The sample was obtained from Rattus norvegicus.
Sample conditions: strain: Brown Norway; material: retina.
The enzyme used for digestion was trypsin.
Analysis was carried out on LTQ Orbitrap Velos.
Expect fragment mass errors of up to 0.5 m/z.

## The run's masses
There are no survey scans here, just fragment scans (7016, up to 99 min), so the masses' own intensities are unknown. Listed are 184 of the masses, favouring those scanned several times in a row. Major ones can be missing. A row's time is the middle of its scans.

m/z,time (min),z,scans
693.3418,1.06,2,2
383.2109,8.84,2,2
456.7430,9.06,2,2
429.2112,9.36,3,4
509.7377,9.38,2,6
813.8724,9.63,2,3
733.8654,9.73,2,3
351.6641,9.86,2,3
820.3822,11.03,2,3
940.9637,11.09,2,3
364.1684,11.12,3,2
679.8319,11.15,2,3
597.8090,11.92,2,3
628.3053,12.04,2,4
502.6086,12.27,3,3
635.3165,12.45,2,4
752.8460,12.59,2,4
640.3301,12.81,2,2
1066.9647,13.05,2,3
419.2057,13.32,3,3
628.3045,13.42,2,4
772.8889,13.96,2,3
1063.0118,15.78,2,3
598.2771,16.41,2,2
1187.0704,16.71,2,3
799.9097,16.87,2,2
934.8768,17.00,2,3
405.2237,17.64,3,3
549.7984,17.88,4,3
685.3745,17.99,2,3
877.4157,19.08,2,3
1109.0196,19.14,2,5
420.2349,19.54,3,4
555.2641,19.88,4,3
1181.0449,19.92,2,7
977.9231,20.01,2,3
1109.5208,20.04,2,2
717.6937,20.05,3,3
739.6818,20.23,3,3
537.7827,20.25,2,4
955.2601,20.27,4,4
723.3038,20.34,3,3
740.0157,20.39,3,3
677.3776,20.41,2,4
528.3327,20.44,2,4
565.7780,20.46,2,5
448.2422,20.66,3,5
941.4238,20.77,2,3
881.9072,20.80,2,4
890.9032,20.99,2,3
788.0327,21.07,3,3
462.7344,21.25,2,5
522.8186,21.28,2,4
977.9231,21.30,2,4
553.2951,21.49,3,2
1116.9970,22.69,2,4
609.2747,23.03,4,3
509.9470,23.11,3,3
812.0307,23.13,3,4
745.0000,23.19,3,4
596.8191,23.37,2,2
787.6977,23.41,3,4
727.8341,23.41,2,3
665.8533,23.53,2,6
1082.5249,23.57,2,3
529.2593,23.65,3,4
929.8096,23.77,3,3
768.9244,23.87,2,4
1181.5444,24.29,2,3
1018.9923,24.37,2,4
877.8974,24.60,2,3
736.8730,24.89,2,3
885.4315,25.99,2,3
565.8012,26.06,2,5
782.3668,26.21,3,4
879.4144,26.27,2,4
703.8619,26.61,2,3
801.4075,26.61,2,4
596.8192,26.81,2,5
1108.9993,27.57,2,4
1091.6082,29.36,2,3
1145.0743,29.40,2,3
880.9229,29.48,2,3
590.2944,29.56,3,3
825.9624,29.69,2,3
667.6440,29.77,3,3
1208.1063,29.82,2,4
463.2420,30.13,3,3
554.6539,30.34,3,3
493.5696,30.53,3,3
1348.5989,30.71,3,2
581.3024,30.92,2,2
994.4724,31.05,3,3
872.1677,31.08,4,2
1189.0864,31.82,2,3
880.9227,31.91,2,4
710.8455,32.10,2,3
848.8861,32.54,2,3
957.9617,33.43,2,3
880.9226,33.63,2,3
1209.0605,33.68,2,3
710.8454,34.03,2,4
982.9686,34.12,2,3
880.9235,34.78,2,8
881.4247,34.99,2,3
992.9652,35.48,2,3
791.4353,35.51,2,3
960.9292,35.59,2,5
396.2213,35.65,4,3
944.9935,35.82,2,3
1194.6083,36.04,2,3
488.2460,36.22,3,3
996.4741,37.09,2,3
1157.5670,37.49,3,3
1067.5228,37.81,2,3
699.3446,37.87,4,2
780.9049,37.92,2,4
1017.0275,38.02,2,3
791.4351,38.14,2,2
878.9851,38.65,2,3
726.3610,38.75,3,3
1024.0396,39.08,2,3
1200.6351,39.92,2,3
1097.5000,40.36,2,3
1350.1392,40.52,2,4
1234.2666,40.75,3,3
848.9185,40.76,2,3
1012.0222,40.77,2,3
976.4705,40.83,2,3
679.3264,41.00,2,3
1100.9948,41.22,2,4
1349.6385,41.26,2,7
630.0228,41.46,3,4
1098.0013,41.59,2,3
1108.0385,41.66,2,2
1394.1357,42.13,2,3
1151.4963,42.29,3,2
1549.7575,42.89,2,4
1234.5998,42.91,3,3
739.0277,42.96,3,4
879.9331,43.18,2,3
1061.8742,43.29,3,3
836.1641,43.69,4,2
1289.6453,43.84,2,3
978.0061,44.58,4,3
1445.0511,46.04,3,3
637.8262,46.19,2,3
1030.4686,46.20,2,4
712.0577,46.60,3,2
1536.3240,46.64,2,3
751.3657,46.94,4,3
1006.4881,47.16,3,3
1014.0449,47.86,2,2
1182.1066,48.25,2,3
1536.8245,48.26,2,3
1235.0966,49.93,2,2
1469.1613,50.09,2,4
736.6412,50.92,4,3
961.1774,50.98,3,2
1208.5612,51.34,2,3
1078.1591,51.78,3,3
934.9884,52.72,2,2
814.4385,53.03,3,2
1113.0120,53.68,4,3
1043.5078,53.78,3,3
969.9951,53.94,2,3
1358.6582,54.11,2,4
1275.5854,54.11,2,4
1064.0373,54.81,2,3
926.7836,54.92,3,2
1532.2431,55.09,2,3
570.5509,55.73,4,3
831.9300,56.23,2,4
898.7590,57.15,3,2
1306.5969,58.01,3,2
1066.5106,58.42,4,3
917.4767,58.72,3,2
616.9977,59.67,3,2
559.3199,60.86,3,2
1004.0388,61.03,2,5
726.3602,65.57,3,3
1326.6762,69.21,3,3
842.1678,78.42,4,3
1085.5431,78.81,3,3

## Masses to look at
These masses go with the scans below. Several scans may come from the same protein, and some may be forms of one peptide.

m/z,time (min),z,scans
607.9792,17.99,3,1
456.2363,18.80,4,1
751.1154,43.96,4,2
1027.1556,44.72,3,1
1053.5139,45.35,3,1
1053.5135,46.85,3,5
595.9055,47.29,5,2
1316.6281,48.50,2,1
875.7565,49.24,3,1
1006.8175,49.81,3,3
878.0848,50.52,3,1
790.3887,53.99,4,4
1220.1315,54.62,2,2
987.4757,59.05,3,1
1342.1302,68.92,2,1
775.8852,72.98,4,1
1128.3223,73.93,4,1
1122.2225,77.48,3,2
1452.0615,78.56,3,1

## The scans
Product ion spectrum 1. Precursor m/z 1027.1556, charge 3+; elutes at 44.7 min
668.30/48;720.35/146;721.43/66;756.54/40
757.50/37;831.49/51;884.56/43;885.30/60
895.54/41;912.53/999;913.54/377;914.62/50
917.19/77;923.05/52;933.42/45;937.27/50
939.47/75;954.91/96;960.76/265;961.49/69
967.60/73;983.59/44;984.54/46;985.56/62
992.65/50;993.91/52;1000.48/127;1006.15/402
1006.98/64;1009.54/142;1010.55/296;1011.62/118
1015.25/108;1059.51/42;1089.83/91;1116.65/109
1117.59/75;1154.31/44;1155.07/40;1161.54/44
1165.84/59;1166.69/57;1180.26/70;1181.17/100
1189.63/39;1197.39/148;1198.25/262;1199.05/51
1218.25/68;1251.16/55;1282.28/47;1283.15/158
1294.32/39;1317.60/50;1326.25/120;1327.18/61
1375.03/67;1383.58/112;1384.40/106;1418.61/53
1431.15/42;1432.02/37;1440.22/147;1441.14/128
Possible peptides:
  TVLDSGISELMTHM[+15.9949]WFVMHQPHAGNPK	70%
  TVLDSGISELMTHMWFVM[+15.9949]HQPHAGNPK	20%
  TVLDSGISELM[+15.9949]THMWFVMHQPHAGNPK	5%
From: Alpha-crystallin A chain (Cryaa, P24623)
Fragment annotation (first sequence): 668.30 -> b7-H2O; 720.35 -> y7; 721.43 -> y7 iso1; 960.76 -> y25+++; 1015.25 -> b10; 1089.83 -> y18++; 1116.65 -> b19++ or y10; 1197.39 -> y20++ or y11-H2O; 1326.25 -> y23++; 1383.58 -> y24++; 1418.61 -> b25++; 1440.22 -> y25++

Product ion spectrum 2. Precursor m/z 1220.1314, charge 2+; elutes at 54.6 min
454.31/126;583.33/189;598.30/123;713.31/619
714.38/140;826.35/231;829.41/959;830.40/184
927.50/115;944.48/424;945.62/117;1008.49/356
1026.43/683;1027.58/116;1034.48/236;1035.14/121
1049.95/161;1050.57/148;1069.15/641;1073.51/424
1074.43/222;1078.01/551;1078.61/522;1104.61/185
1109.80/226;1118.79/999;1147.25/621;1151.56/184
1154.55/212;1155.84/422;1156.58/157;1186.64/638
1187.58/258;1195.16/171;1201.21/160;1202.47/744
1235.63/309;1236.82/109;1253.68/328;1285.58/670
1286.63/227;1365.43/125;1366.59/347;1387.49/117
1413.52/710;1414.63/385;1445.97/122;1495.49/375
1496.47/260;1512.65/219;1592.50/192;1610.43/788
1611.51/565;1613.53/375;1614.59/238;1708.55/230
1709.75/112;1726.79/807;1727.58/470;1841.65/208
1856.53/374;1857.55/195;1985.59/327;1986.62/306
Possible peptides:
  HFSPEDLTVKVLEDFVEIHGK	99%
From: Alpha-crystallin A chain (Cryaa, P24623)
Fragment annotation: 454.31 -> y4; 583.33 -> y5; 598.30 -> b5; 713.31 -> b6; 714.38 -> b6 iso1; 826.35 -> b7; 829.41 -> y7; 830.40 -> y7 iso1; 927.50 -> b8; 944.48 -> y8; 945.62 -> y8 iso1; 1008.49 -> b9-H2O; 1026.43 -> b9; 1027.58 -> b9 iso1; 1034.48 -> y18++; 1049.95 -> b18++; 1073.51 -> y9; 1074.43 -> y9 iso1; 1078.01 -> y19++; 1147.25 -> b20++; 1151.56 -> y20++; 1154.55 -> b10; 1186.64 -> y10; 1187.58 -> y10 iso1; 1253.68 -> b11; 1285.58 -> y11; 1286.63 -> y11 iso1; 1366.59 -> b12; 1413.52 -> y12; 1414.63 -> y12 iso1; 1495.49 -> b13; 1496.47 -> b13 iso1; 1512.65 -> y13; 1592.50 -> b14-H2O; 1613.53 -> y14; 1614.59 -> y14 iso1; 1726.79 -> y15; 1841.65 -> y16

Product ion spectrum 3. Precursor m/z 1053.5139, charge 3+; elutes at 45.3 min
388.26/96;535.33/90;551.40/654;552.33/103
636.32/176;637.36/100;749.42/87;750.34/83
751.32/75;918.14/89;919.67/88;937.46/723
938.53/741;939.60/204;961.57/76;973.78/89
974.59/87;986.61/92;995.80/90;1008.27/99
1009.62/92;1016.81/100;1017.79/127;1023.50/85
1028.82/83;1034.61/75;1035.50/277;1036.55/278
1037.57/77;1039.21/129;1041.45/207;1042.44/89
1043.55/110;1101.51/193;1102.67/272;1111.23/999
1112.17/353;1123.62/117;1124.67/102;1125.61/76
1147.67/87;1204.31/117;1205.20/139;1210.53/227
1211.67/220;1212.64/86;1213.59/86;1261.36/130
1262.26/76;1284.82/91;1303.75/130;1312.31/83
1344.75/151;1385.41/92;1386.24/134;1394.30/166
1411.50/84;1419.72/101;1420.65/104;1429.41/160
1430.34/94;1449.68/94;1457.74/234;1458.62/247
Possible peptides:
  RYRLPSNVDQSALSC[+57.0215]SLSADGMLTFSGPK isolated at M+1	60%
  RYRLPSNVDQ[+0.9840]SALSC[+57.0215]SLSADGMLTFSGPK	10%
  RYRLPSN[+0.9840]VDQSALSC[+57.0215]SLSADGMLTFSGPK	5%
  other	25%
From: Alpha-crystallin A chain (Cryaa, P24623), if the peptide is right
Fragment annotation (first sequence): 388.26 -> y4; 535.33 -> y5; 551.40 -> b9++; 636.32 -> y6; 749.42 -> y7; 918.14 -> b16++; 937.46 -> y9; 986.61 -> b8; 1028.82 -> y20++; 1034.61 -> y10-H2O; 1035.50 -> y10-NH3; 1101.51 -> b9; 1111.23 -> b20++; 1123.62 -> y11; 1124.67 -> y11 iso1; 1205.20 -> b22++; 1210.53 -> y12; 1312.31 -> b24++; 1419.72 -> y27++; 1429.41 -> b26++; 1457.74 -> b27++

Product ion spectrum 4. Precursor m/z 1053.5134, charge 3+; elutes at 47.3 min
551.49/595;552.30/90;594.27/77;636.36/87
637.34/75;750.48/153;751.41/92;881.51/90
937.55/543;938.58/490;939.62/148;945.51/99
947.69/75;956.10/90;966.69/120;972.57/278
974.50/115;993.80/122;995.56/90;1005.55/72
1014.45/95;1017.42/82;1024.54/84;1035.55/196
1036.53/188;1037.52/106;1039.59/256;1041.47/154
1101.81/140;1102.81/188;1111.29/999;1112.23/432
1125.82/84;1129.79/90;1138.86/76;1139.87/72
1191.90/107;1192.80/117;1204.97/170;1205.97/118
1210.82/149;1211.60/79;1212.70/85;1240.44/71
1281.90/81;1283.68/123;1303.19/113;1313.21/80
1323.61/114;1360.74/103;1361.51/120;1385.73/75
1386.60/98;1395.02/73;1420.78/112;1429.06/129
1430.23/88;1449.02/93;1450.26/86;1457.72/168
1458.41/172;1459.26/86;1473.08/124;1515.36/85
Possible peptides: none found

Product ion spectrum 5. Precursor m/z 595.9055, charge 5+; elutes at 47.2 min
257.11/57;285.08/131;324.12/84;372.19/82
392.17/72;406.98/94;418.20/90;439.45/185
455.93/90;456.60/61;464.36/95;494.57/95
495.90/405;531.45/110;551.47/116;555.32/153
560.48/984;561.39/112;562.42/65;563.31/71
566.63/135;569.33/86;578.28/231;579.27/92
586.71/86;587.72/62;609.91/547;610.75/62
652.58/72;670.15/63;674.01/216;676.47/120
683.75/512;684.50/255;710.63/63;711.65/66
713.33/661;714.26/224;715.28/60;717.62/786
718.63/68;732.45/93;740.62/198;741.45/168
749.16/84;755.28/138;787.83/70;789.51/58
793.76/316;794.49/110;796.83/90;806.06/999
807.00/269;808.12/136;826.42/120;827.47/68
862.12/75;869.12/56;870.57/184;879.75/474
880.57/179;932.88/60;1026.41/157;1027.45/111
Compared with scan 2, the neutral mass is about 536.24 Da heavier. Recurring here: scan 2's b6, b7 and b9.
Possible peptides:
  HFSPEDLTVKVLEDFVEIHGKHNER	99%
From: Alpha-crystallin A chain (Cryaa, P24623)
Fragment annotation: 257.11 -> a2; 285.08 -> b2; 372.19 -> b3; 418.20 -> y3; 439.45 -> y7++; 464.36 -> b8++; 494.57 -> y12+++; 495.90 -> y8++; 555.32 -> y4; 560.48 -> y9++; 609.91 -> y10++; 713.33 -> b6; 714.26 -> b6 iso1; 717.62 -> y18+++; 755.28 -> y19+++; 793.76 -> y20+++; 826.42 -> b7; 827.47 -> b7 iso1; 862.12 -> y14++; 869.12 -> y22+++; 870.57 -> b15-H2O++; 879.75 -> b15++; 1026.41 -> b9; 1027.45 -> b9 iso1

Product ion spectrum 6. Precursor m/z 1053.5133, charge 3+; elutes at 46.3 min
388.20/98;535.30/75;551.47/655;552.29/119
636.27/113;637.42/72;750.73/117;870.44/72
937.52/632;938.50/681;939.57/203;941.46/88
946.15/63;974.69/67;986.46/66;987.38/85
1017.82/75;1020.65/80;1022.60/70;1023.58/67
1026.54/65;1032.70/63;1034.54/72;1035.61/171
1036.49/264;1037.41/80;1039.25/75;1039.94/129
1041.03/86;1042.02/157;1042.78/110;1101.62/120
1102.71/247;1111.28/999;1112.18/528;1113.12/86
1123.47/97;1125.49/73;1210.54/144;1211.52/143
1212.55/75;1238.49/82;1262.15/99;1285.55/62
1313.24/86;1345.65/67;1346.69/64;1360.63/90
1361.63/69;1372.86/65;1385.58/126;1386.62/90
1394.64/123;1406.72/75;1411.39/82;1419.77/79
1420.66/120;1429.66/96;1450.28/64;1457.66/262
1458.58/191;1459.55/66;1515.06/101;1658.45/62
Possible peptides:
  RYRLPSNVDQSALSC[+57.0215]SLSADGMLTFSGPK isolated at M+1	15%
  RYRLPSNVDQ[+0.9840]SALSC[+57.0215]SLSADGMLTFSGPK	10%
  R[+0.9840]YRLPSNVDQSALSC[+57.0215]SLSADGMLTFSGPK	10%
  RYRLPSN[+0.9840]VDQSALSC[+57.0215]SLSADGMLTFSGPK	10%
  other	55%
From: Alpha-crystallin A chain (Cryaa, P24623), if the peptide is right
Fragment annotation (first sequence): 388.20 -> y4; 535.30 -> y5; 551.47 -> b9++; 636.27 -> y6; 870.44 -> b7-NH3; 937.52 -> y9; 974.69 -> b17++; 986.46 -> b8; 1034.54 -> y10-H2O; 1035.61 -> y10-NH3; 1101.62 -> b9; 1111.28 -> b20++; 1123.47 -> y11; 1210.54 -> y12; 1285.55 -> y25++; 1385.58 -> b25++; 1419.77 -> y27++; 1420.66 -> b26-NH3++ or b26-H2O++; 1429.66 -> b26++; 1457.66 -> b27++

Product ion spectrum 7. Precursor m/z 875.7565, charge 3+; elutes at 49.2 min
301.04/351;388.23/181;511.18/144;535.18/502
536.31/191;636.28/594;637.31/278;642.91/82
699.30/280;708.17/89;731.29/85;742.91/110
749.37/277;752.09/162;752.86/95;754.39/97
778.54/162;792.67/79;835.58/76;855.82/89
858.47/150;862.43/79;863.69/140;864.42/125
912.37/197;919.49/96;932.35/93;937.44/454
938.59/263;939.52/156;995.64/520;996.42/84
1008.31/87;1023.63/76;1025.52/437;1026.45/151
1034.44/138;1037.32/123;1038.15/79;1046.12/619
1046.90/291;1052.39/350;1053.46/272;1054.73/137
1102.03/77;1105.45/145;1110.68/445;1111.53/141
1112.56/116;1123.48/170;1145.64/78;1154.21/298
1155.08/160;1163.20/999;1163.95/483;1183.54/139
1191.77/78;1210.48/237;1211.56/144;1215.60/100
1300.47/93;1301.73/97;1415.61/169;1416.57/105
Possible peptides:
  LPSNVDQSALSCSLSADGMLTFSGPK	99%
From: Alpha-crystallin A chain (Cryaa, P24623)
Fragment annotation: 301.04 -> y3; 388.23 -> y4; 511.18 -> b5; 535.18 -> y5; 536.31 -> y5 iso1; 636.28 -> y6; 637.31 -> y6 iso1; 642.91 -> b13-H2O++; 699.30 -> b14-H2O++; 708.17 -> b14++; 742.91 -> b15-H2O++; 749.37 -> y7; 752.09 -> b15++; 754.39 -> b7; 778.54 -> b16-H2O++; 862.43 -> y8-H2O; 864.42 -> b18-H2O++; 912.37 -> b9; 919.49 -> y9-H2O; 937.44 -> y9; 938.59 -> y9 iso1; 995.64 -> b20++; 1025.52 -> b10; 1026.45 -> b10 iso1; 1034.44 -> y10-H2O; 1046.12 -> b21++; 1052.39 -> y10; 1053.46 -> y10 iso1; 1105.45 -> y11-H2O; 1110.68 -> b22-H2O++; 1123.48 -> y11; 1154.21 -> b23-H2O++; 1163.20 -> b23++; 1191.77 -> b24++; 1210.48 -> y12; 1211.56 -> y12 iso1; 1215.60 -> b12; 1415.61 -> b14; 1416.57 -> b14 iso1

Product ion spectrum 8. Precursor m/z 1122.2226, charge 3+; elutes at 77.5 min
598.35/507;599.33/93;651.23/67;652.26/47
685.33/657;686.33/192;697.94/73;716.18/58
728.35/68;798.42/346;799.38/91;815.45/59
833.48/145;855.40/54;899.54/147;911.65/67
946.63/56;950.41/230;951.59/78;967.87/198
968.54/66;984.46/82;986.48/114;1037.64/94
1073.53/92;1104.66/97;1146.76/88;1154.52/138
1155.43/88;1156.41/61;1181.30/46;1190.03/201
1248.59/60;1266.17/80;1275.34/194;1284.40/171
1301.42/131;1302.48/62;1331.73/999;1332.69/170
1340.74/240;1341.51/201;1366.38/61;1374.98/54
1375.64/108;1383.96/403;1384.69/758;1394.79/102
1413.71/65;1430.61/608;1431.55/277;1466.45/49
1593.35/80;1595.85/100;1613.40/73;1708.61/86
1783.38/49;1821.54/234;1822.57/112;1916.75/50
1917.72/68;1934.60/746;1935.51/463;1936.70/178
Possible peptides:
  LFDQFFGEGLFEYDLLPFLSSTISPYYR	99%
From: Alpha-crystallin A chain (Cryaa, P24623)
Fragment annotation: 598.35 -> y4; 599.33 -> y4 iso1; 651.23 -> b5; 685.33 -> y5; 686.33 -> y5 iso1; 798.42 -> y6; 799.38 -> y6 iso1; 855.40 -> b7; 899.54 -> y7; 911.65 -> b15++; 967.87 -> y16++ or b16++; 984.46 -> b8; 986.48 -> y8; 1073.53 -> y9; 1146.76 -> b19++; 1154.52 -> b10; 1155.43 -> b10 iso1; 1181.30 -> b20-H2O++; 1190.03 -> b20++; 1275.34 -> b22-H2O++ or y22-H2O++; 1284.40 -> y22++ or b22++; 1301.42 -> b11; 1302.48 -> b11 iso1; 1331.73 -> b23-H2O++; 1340.74 -> b23++; 1383.96 -> b24++; 1430.61 -> y12 or b12; 1595.85 -> b27++; 1708.61 -> b14; 1934.60 -> b16 or y16

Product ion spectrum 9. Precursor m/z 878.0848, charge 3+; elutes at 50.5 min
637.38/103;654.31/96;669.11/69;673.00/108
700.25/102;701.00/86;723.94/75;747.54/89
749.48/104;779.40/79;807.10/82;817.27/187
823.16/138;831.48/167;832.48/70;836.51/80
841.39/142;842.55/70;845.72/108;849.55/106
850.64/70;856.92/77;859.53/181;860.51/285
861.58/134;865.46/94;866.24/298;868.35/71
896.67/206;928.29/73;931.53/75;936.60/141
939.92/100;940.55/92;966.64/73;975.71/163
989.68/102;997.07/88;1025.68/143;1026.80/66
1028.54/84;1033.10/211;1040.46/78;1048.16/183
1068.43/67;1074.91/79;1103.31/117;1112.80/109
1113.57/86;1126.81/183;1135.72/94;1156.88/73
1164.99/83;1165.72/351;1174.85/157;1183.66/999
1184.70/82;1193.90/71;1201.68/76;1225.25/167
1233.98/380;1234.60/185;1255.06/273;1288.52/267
Possible peptides:
  YRLPSNVDQSALSC[+57.0215]SLSADGMLTF	90%
From: Alpha-crystallin A chain (Cryaa, P24623)
Fragment annotation: 673.00 -> b12++; 841.39 -> y8; 842.55 -> y8 iso1; 896.67 -> b16++; 939.92 -> b17++; 966.64 -> b18-H2O++; 975.71 -> b18++; 1033.10 -> b19++; 1183.66 -> b22++; 1201.68 -> y11; 1233.98 -> b23++; 1288.52 -> y12

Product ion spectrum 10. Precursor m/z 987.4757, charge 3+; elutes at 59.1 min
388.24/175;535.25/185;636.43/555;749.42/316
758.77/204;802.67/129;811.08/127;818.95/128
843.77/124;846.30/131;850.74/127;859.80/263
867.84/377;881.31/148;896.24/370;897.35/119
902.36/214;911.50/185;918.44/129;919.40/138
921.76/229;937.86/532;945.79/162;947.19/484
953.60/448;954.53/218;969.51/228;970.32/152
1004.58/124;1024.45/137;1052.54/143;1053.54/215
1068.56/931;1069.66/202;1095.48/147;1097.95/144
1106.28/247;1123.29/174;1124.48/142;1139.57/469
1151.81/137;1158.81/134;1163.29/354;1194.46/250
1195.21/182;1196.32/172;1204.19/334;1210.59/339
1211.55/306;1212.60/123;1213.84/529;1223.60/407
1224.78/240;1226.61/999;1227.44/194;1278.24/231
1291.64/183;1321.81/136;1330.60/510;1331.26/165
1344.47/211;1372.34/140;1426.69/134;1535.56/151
Compared with scan 7, this peptide measures about 335.16 Da heavier. The peaks in common include that scan's y4, y5, y6 and y7. Shifted by that mass, divided by the ion's charge: that scan's b20++ to 1163.29 (b22++ here), b21++ to 1213.84 (b23++ here), b23++ to 1330.60 (b25++ here).
Possible peptides:
  YRLPSNVDQSALSCSLSADGM[+15.9949]LTFSGPK	99%
From: Alpha-crystallin A chain (Cryaa, P24623)
Fragment annotation: 388.24 -> y4; 535.25 -> y5; 636.43 -> y6; 749.42 -> y7; 867.84 -> b16++; 911.50 -> b17++; 947.19 -> b18++; 953.60 -> y9; 954.53 -> y9 iso1; 1004.58 -> b19++; 1068.56 -> y10; 1069.66 -> y10 iso1; 1139.57 -> y11; 1163.29 -> b22++; 1213.84 -> b23++; 1226.61 -> y12; 1227.44 -> y12 iso1; 1278.24 -> b24-H2O++; 1330.60 -> b25++; 1426.69 -> y14

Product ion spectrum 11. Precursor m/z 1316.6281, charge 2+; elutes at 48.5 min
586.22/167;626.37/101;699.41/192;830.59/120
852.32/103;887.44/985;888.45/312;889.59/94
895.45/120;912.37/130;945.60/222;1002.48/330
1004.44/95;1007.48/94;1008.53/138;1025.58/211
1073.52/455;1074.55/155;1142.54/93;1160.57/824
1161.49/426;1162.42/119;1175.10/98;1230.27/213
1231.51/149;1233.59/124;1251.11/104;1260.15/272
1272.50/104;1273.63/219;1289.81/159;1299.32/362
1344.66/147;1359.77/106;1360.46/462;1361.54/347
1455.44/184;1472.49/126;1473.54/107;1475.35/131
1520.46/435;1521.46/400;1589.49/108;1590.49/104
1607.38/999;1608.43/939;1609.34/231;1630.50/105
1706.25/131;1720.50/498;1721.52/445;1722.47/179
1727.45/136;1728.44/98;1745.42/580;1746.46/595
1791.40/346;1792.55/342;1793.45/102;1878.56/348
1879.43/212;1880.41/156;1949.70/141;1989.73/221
Possible peptides:
  YRLPSNVDQSALSC[+57.0215]SLSADGMLTF	80%
  other	20%
From: Alpha-crystallin A chain (Cryaa, P24623), if the peptide is right
Fragment annotation: 830.59 -> b7; 945.60 -> b8; 1073.52 -> b9; 1074.55 -> b9 iso1; 1142.54 -> b10-H2O; 1160.57 -> b10; 1161.49 -> b10 iso1; 1344.66 -> b12; 1472.49 -> y14; 1473.54 -> y14 iso1; 1949.70 -> b18

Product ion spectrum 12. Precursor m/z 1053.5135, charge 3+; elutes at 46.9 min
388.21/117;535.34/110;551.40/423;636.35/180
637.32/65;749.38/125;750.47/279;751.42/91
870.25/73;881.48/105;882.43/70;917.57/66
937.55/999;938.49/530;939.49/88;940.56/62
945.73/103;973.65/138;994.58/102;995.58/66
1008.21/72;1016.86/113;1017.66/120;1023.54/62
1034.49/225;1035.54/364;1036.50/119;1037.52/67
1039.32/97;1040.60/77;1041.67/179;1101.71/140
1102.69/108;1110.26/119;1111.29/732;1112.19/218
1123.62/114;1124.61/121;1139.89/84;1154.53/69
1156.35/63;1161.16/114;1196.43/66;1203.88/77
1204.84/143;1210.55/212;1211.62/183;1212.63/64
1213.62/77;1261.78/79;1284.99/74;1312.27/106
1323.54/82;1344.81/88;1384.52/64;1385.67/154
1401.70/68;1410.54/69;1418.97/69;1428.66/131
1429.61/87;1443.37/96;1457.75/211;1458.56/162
Possible peptides:
  RYRLPSNVDQSALSC[+57.0215]SLSADGMLTFSGPK isolated at M+1	65%
  RYRLPSNVDQ[+0.9840]SALSC[+57.0215]SLSADGMLTFSGPK	10%
  R[+0.9840]YRLPSNVDQSALSC[+57.0215]SLSADGMLTFSGPK	5%
  RYRLPSN[+0.9840]VDQSALSC[+57.0215]SLSADGMLTFSGPK	5%
  other	15%
From: Alpha-crystallin A chain (Cryaa, P24623)
Fragment annotation (first sequence): 388.21 -> y4; 535.34 -> y5; 551.40 -> b9++; 636.35 -> y6; 637.32 -> y6 iso1; 749.38 -> y7; 937.55 -> y9; 938.49 -> y9 iso1; 1034.49 -> y10-H2O; 1035.54 -> y10-NH3; 1036.50 -> y10-NH3 iso1; 1101.71 -> b9; 1102.69 -> b9 iso1; 1111.29 -> b20++; 1123.62 -> y11; 1139.89 -> b21++; 1210.55 -> y12; 1261.78 -> b23++; 1284.99 -> y25++; 1312.27 -> b24++; 1323.54 -> y13; 1385.67 -> b25++; 1457.75 -> b27++

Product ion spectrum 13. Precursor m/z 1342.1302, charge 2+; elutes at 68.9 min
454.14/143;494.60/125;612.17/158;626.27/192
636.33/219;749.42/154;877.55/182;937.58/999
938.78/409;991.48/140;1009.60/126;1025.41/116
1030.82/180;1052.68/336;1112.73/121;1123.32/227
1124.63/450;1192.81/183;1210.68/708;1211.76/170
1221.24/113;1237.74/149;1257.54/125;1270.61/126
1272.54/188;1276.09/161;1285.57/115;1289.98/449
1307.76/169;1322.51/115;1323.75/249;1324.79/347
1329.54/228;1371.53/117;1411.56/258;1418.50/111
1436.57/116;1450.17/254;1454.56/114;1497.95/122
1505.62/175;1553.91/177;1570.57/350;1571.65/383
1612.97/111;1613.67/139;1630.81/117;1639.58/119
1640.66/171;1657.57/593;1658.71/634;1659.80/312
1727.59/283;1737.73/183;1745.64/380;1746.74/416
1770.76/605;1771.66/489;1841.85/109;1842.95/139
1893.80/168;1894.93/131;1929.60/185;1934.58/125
Possible peptides: not identified

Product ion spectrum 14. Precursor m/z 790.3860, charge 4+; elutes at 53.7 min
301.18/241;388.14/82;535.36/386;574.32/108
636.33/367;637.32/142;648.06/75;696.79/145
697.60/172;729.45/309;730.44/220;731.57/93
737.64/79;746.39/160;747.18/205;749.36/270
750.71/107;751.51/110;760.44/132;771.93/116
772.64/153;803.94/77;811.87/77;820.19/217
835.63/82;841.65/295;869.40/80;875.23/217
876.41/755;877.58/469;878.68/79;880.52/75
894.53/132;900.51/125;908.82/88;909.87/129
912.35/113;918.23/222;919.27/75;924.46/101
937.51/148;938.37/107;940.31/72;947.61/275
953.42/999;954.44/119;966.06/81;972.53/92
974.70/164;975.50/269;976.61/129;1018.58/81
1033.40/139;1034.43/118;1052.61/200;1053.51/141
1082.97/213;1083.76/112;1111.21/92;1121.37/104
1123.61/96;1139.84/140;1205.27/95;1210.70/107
Possible peptides:
  RYRLPSN[+0.9840]VDQSALSC[+57.0215]SLSADGMLTFSGPK	35%
  RYRLPSNVDQ[+0.9840]SALSC[+57.0215]SLSADGMLTFSGPK	30%
  RYR[+0.9840]LPSNVDQSALSC[+57.0215]SLSADGMLTFSGPK	15%
  other	20%
From: Alpha-crystallin A chain (Cryaa, P24623)
Fragment annotation (first sequence): 301.18 -> y3; 388.14 -> y4; 535.36 -> y5; 636.33 -> y6; 637.32 -> y6 iso1; 749.36 -> y7; 751.51 -> b13++; 880.52 -> y8; 937.51 -> y9; 938.37 -> y9 iso1; 953.42 -> b26+++; 966.06 -> b17-H2O++; 1018.58 -> b18++; 1052.61 -> y10; 1053.51 -> y10 iso1; 1123.61 -> y11; 1210.70 -> y12

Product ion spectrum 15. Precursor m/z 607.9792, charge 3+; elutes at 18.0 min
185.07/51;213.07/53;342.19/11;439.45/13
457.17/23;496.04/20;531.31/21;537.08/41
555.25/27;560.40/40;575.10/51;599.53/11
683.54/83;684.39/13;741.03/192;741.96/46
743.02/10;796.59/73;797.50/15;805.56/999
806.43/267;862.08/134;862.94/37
Against scan 5, the neutral mass is about 1153.58 Da lighter. The peaks in common include that scan's y4, y9++ and y14++.
Possible peptides:
  VLEDFVEIHGKHNER	99%
From: Alpha-crystallin A chain (Cryaa, P24623)
Fragment annotation: 185.07 -> a2; 213.07 -> b2; 342.19 -> b3; 457.17 -> b4; 555.25 -> y4; 560.40 -> y9++; 575.10 -> y14+++; 683.54 -> y11++; 741.03 -> y12++; 796.59 -> y13-H2O++; 805.56 -> y13++; 862.08 -> y14++

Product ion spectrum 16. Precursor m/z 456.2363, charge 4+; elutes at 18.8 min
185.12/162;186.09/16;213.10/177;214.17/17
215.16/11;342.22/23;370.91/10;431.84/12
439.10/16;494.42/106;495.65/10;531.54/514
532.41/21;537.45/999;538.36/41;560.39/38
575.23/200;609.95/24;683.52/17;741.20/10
Same neutral mass as scan 15, in a different charge state. Shared peaks include that scan's b2, b3, y9++ and y14+++.
Possible peptides:
  VLEDFVEIHGKHNER	99%
From: Alpha-crystallin A chain (Cryaa, P24623)
Fragment annotation: 185.12 -> a2; 213.10 -> b2; 342.22 -> b3; 494.42 -> y12+++; 531.54 -> y13-H2O+++; 537.45 -> y13+++; 560.39 -> y9++; 575.23 -> y14+++; 609.95 -> y10++

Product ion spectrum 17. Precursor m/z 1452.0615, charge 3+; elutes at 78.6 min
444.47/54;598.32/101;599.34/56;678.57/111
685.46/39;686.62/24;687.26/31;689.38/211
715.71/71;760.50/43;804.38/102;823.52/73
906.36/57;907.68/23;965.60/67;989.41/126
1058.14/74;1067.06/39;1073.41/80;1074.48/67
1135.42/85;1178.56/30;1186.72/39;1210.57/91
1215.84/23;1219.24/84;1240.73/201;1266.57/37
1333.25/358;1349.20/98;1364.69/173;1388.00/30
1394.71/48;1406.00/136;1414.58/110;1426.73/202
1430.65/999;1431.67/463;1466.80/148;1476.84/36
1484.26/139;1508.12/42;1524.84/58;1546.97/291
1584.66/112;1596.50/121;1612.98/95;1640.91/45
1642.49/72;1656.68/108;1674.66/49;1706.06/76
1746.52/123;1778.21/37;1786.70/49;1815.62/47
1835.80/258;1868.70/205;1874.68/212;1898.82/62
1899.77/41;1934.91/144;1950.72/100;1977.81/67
Possible peptides:
  ALGPFYPSRLFDQFFGEGLFEYDLLPFLSSTISPYYR isolated at M+1	90%
From: Alpha-crystallin A chain (Cryaa, P24623)
Fragment annotation: 598.32 -> y4; 685.46 -> y5; 715.71 -> y12++; 989.41 -> b9; 1073.41 -> y9; 1074.48 -> y9 iso1; 1186.72 -> y10; 1210.57 -> b21++; 1333.25 -> y33-H2O+++ or y11; 1349.20 -> b23++; 1364.69 -> b12; 1406.00 -> b24++; 1430.65 -> y12; 1431.67 -> y12 iso1; 1584.66 -> b27++; 1640.91 -> b28++; 1656.68 -> y14; 1778.21 -> b31++; 1786.70 -> b15; 1934.91 -> y16

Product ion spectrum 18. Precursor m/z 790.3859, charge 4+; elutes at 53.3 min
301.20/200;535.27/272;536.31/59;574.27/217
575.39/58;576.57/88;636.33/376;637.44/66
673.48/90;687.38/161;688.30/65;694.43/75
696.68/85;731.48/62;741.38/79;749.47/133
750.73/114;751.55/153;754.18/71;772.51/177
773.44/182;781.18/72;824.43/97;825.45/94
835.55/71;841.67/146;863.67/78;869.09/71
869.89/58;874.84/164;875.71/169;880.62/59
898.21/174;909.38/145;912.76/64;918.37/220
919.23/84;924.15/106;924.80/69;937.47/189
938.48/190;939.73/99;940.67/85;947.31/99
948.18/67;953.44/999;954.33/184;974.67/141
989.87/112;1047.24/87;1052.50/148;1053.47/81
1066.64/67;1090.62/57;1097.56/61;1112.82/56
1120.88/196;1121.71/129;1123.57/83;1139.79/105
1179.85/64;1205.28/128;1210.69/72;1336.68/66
Possible peptides:
  RYRLPSN[+0.9840]VDQSALSC[+57.0215]SLSADGMLTFSGPK	45%
  RYRLPSNVDQ[+0.9840]SALSC[+57.0215]SLSADGMLTFSGPK	30%
  RYR[+0.9840]LPSNVDQSALSC[+57.0215]SLSADGMLTFSGPK	10%
  other	15%
From: Alpha-crystallin A chain (Cryaa, P24623)
Fragment annotation (first sequence): 301.20 -> y3; 535.27 -> y5; 536.31 -> y5 iso1; 636.33 -> y6; 637.44 -> y6 iso1; 731.48 -> y7-H2O; 749.47 -> y7; 751.55 -> b13++; 773.44 -> b6; 874.84 -> b15++; 918.37 -> b16++; 937.47 -> y9; 947.31 -> y27+++; 953.44 -> b26+++; 1052.50 -> y10; 1053.47 -> y10 iso1; 1123.57 -> y11; 1210.69 -> y12

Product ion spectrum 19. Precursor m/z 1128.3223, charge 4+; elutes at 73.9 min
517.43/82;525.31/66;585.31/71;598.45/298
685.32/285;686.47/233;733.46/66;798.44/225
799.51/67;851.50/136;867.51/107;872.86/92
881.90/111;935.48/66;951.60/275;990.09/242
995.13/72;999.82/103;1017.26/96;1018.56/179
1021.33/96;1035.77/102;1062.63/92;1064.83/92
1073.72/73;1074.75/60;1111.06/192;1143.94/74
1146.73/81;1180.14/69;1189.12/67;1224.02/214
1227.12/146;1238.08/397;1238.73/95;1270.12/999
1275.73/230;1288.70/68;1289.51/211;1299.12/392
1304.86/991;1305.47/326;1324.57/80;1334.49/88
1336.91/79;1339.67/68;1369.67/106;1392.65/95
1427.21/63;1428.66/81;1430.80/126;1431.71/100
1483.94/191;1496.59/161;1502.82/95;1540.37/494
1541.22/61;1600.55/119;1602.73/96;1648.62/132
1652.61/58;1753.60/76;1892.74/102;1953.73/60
Possible peptides:
  RALGPFYPSRLFDQFFGEGLFEYDLLPFLSSTISPYYR isolated at M+1	90%
From: Alpha-crystallin A chain (Cryaa, P24623)
Fragment annotation: 598.45 -> y4; 685.32 -> y5; 798.44 -> y6; 799.51 -> y6 iso1; 1073.72 -> y9; 1074.75 -> y9 iso1; 1224.02 -> b21++; 1238.08 -> b32+++; 1304.86 -> b34+++; 1369.67 -> b23++; 1427.21 -> b24++; 1430.80 -> y12; 1431.71 -> y12 iso1; 1483.94 -> b25++; 1502.82 -> b13-H2O; 1540.37 -> b26++; 1753.60 -> b30-H2O++

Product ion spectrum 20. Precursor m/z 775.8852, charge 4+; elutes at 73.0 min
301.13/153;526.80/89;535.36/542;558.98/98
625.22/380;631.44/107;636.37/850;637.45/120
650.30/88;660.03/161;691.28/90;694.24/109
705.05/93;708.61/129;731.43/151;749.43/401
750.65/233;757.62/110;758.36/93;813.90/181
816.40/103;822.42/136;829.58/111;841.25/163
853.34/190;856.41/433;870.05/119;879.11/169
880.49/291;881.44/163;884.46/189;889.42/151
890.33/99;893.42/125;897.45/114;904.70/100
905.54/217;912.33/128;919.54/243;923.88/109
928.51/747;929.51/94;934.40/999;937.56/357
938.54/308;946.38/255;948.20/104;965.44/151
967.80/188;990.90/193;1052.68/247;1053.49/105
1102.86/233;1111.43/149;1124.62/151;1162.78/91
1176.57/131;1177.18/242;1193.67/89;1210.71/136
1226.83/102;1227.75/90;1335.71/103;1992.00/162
Compared with scan 7, the neutral mass is about 475.26 Da heavier. Shared peaks include scan 7's y3, y5, y6, y7, y9, y10 and y12.
Possible peptides:
  RYRLPSNVDQSALSCSLSADGMLTFSGPK	99%
From: Alpha-crystallin A chain (Cryaa, P24623)
Fragment annotation: 301.13 -> y3; 526.80 -> y10++; 535.36 -> y5; 636.37 -> y6; 637.45 -> y6 iso1; 731.43 -> y7-H2O; 749.43 -> y7; 757.62 -> y15++; 856.41 -> b24+++; 880.49 -> y8; 881.44 -> y8 iso1; 889.42 -> b16++; 893.42 -> y18++; 919.54 -> y9-H2O; 934.40 -> b26+++; 937.56 -> y9; 946.38 -> b17++; 1052.68 -> y10; 1053.49 -> y10 iso1; 1111.43 -> b21++; 1176.57 -> b22++; 1193.67 -> y12-NH3; 1210.71 -> y12

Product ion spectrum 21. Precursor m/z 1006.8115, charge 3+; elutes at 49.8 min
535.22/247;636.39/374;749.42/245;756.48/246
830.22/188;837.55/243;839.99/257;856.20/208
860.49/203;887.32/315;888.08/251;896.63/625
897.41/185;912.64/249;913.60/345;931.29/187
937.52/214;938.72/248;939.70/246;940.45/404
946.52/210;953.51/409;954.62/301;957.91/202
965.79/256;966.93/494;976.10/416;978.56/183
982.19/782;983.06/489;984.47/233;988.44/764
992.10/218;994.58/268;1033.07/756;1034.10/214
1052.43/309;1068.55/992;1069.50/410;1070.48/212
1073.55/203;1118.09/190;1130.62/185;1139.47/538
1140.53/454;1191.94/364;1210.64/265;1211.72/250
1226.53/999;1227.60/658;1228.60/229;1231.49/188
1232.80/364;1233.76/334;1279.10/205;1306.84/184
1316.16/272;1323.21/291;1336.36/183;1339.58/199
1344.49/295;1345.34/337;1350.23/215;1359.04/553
Compared with scan 10, the neutral mass is about 58.01 Da heavier. Shared peaks include that scan's y5, y6, y7, y9, y10, y11 and y12. Moved by the same mass, divided by the ion's charge: that scan's b17++ to 940.45, b18++ to 976.10, b22++ to 1191.94.
Possible peptides:
  YRLPSN[+0.9840]VDQSALSC[+57.0215]SLSADGM[+15.9949]LTFSGPK	65%
  YRLPSNVDQ[+0.9840]SALSC[+57.0215]SLSADGM[+15.9949]LTFSGPK	10%
  YR[+0.9840]LPSNVDQSALSC[+57.0215]SLSADGM[+15.9949]LTFSGPK	5%
  other	20%
From: Alpha-crystallin A chain (Cryaa, P24623)
Fragment annotation (first sequence): 535.22 -> y5; 636.39 -> y6; 749.42 -> y7; 837.55 -> y16++; 896.63 -> y8; 940.45 -> b17++; 946.52 -> b8; 953.51 -> y9; 954.62 -> y9 iso1; 976.10 -> b18++; 1068.55 -> y10; 1069.50 -> y10 iso1; 1139.47 -> y11; 1140.53 -> y11 iso1; 1191.94 -> b22++; 1226.53 -> y12; 1227.60 -> y12 iso1; 1232.80 -> b11; 1233.76 -> b11 iso1; 1316.16 -> b24++; 1339.58 -> y13; 1350.23 -> y26++

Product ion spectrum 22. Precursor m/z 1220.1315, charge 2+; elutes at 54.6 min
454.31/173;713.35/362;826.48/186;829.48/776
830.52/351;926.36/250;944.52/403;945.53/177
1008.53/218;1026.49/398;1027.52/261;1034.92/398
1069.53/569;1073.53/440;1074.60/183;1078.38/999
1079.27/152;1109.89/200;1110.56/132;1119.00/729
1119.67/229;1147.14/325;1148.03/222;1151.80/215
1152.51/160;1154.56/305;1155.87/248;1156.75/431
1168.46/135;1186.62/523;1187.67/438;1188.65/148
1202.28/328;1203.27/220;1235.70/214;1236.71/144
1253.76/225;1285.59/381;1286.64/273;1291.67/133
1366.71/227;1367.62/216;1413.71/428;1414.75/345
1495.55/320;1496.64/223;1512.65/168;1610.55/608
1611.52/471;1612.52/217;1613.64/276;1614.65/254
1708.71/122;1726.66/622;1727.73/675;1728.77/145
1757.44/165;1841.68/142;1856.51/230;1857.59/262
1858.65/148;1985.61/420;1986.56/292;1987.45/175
Same precursor as scan 2 and at about the same time. The peaks in common include scan 2's y11, y12, y13, y14, y15, y18++, y19++ and y20++.
Possible peptides:
  HFSPEDLTVKVLEDFVEIHGK	99%
From: Alpha-crystallin A chain (Cryaa, P24623)
Fragment annotation: 454.31 -> y4; 713.35 -> b6; 826.48 -> b7; 829.48 -> y7; 830.52 -> y7 iso1; 926.36 -> y8-H2O; 944.52 -> y8; 945.53 -> y8 iso1; 1008.53 -> b9-H2O; 1026.49 -> b9; 1027.52 -> b9 iso1; 1034.92 -> y18++; 1073.53 -> y9; 1074.60 -> y9 iso1; 1078.38 -> y19++; 1147.14 -> b20++; 1151.80 -> y20++; 1154.56 -> b10; 1186.62 -> y10; 1187.67 -> y10 iso1; 1235.70 -> b11-H2O; 1236.71 -> b11-H2O iso1; 1253.76 -> b11; 1285.59 -> y11; 1286.64 -> y11 iso1; 1366.71 -> b12; 1367.62 -> b12 iso1; 1413.71 -> y12; 1414.75 -> y12 iso1; 1495.55 -> b13; 1496.64 -> b13 iso1; 1512.65 -> y13; 1610.55 -> b14; 1611.52 -> b14 iso1; 1613.64 -> y14; 1614.65 -> y14 iso1; 1726.66 -> y15; 1727.73 -> y15 iso1

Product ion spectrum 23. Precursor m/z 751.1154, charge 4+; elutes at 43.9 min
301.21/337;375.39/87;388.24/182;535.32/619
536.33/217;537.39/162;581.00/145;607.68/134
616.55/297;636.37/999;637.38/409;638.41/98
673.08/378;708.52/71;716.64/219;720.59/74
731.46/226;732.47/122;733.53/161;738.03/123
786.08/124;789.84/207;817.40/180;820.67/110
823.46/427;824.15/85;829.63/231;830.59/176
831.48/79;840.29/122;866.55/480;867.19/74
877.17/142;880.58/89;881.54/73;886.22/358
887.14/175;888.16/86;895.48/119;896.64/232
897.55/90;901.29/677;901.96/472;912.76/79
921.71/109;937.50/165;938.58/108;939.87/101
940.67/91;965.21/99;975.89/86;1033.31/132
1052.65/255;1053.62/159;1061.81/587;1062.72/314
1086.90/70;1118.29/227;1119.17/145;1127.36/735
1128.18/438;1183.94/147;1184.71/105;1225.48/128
Against scan 10, this peptide measures about 41.03 Da heavier. Shared peaks include that scan's y4, y5 and y6.
Possible peptides:
  YRLPSNVDQSALSC[+57.0215]SLSADGMLTFSGPK	99%
From: Alpha-crystallin A chain (Cryaa, P24623)
Fragment annotation: 301.21 -> y3; 375.39 -> y7++; 388.24 -> y4; 535.32 -> y5; 536.33 -> y5 iso1; 581.00 -> b10++; 616.55 -> b11++; 636.37 -> y6; 637.38 -> y6 iso1; 673.08 -> b12++; 716.64 -> b13++; 731.46 -> b6; 786.08 -> y15++; 829.63 -> y16++; 880.58 -> y8; 886.22 -> y17++; 896.64 -> b16++; 921.71 -> y18++; 937.50 -> y9; 938.58 -> y9 iso1; 939.87 -> b17++; 965.21 -> y19++; 1033.31 -> b19++; 1052.65 -> y10 or b20-H2O++; 1061.81 -> b20++; 1086.90 -> y21++; 1118.29 -> b21-H2O++; 1127.36 -> b21++; 1183.94 -> b22++ or y23-H2O++

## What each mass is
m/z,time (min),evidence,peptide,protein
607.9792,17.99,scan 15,VLEDFVEIHGKHNER,Cryaa
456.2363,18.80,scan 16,VLEDFVEIHGKHNER,Cryaa
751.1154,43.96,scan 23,YRLPSNVDQSALSC[+57.0215]SLSADGMLTFSGPK,Cryaa
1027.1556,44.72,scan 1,TVLDSGISELMTHM[+15.9949]WFVMHQPHAGNPK (site uncertain),Cryaa
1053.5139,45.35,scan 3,RYRLPSNVDQSALSC[+57.0215]SLSADGMLTFSGPK isolated at M+1 (uncertain),"Cryaa, if the peptide is right"
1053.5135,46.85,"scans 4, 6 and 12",RYRLPSNVDQSALSC[+57.0215]SLSADGMLTFSGPK isolated at M+1 (modification uncertain),Cryaa
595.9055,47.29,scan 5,HFSPEDLTVKVLEDFVEIHGKHNER,Cryaa
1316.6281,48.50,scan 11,YRLPSNVDQSALSC[+57.0215]SLSADGMLTF (uncertain),"Cryaa, if the peptide is right"
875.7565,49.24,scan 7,LPSNVDQSALSCSLSADGMLTFSGPK,Cryaa
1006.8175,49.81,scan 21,YRLPSN[+0.9840]VDQSALSC[+57.0215]SLSADGM[+15.9949]LTFSGPK (site uncertain),Cryaa
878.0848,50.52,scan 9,YRLPSNVDQSALSC[+57.0215]SLSADGMLTF,Cryaa
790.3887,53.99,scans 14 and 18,RYRLPSN[+0.9840]VDQSALSC[+57.0215]SLSADGMLTFSGPK (site uncertain),Cryaa
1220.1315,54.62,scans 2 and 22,HFSPEDLTVKVLEDFVEIHGK,Cryaa
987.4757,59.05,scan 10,YRLPSNVDQSALSCSLSADGM[+15.9949]LTFSGPK,Cryaa
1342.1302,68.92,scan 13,unassigned,-
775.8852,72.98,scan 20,RYRLPSNVDQSALSCSLSADGMLTFSGPK,Cryaa
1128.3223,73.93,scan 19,RALGPFYPSRLFDQFFGEGLFEYDLLPFLSSTISPYYR isolated at M+1,Cryaa
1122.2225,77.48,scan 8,LFDQFFGEGLFEYDLLPFLSSTISPYYR,Cryaa
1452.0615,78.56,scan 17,ALGPFYPSRLFDQFFGEGLFEYDLLPFLSSTISPYYR isolated at M+1,Cryaa

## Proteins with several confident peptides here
- Scans 1, 2, 5, 7, 8, 9, 10, 12, 14, 15, 16, 17, 18, 19, 20, 21, 22 and 23: 11 peptides of Alpha-crystallin A chain (Cryaa, P24623). These scans cover residues 12-49, 55-81, 102-126 and 140-168 of its 196 residues. Scans 3, 6 and 11 may belong here too.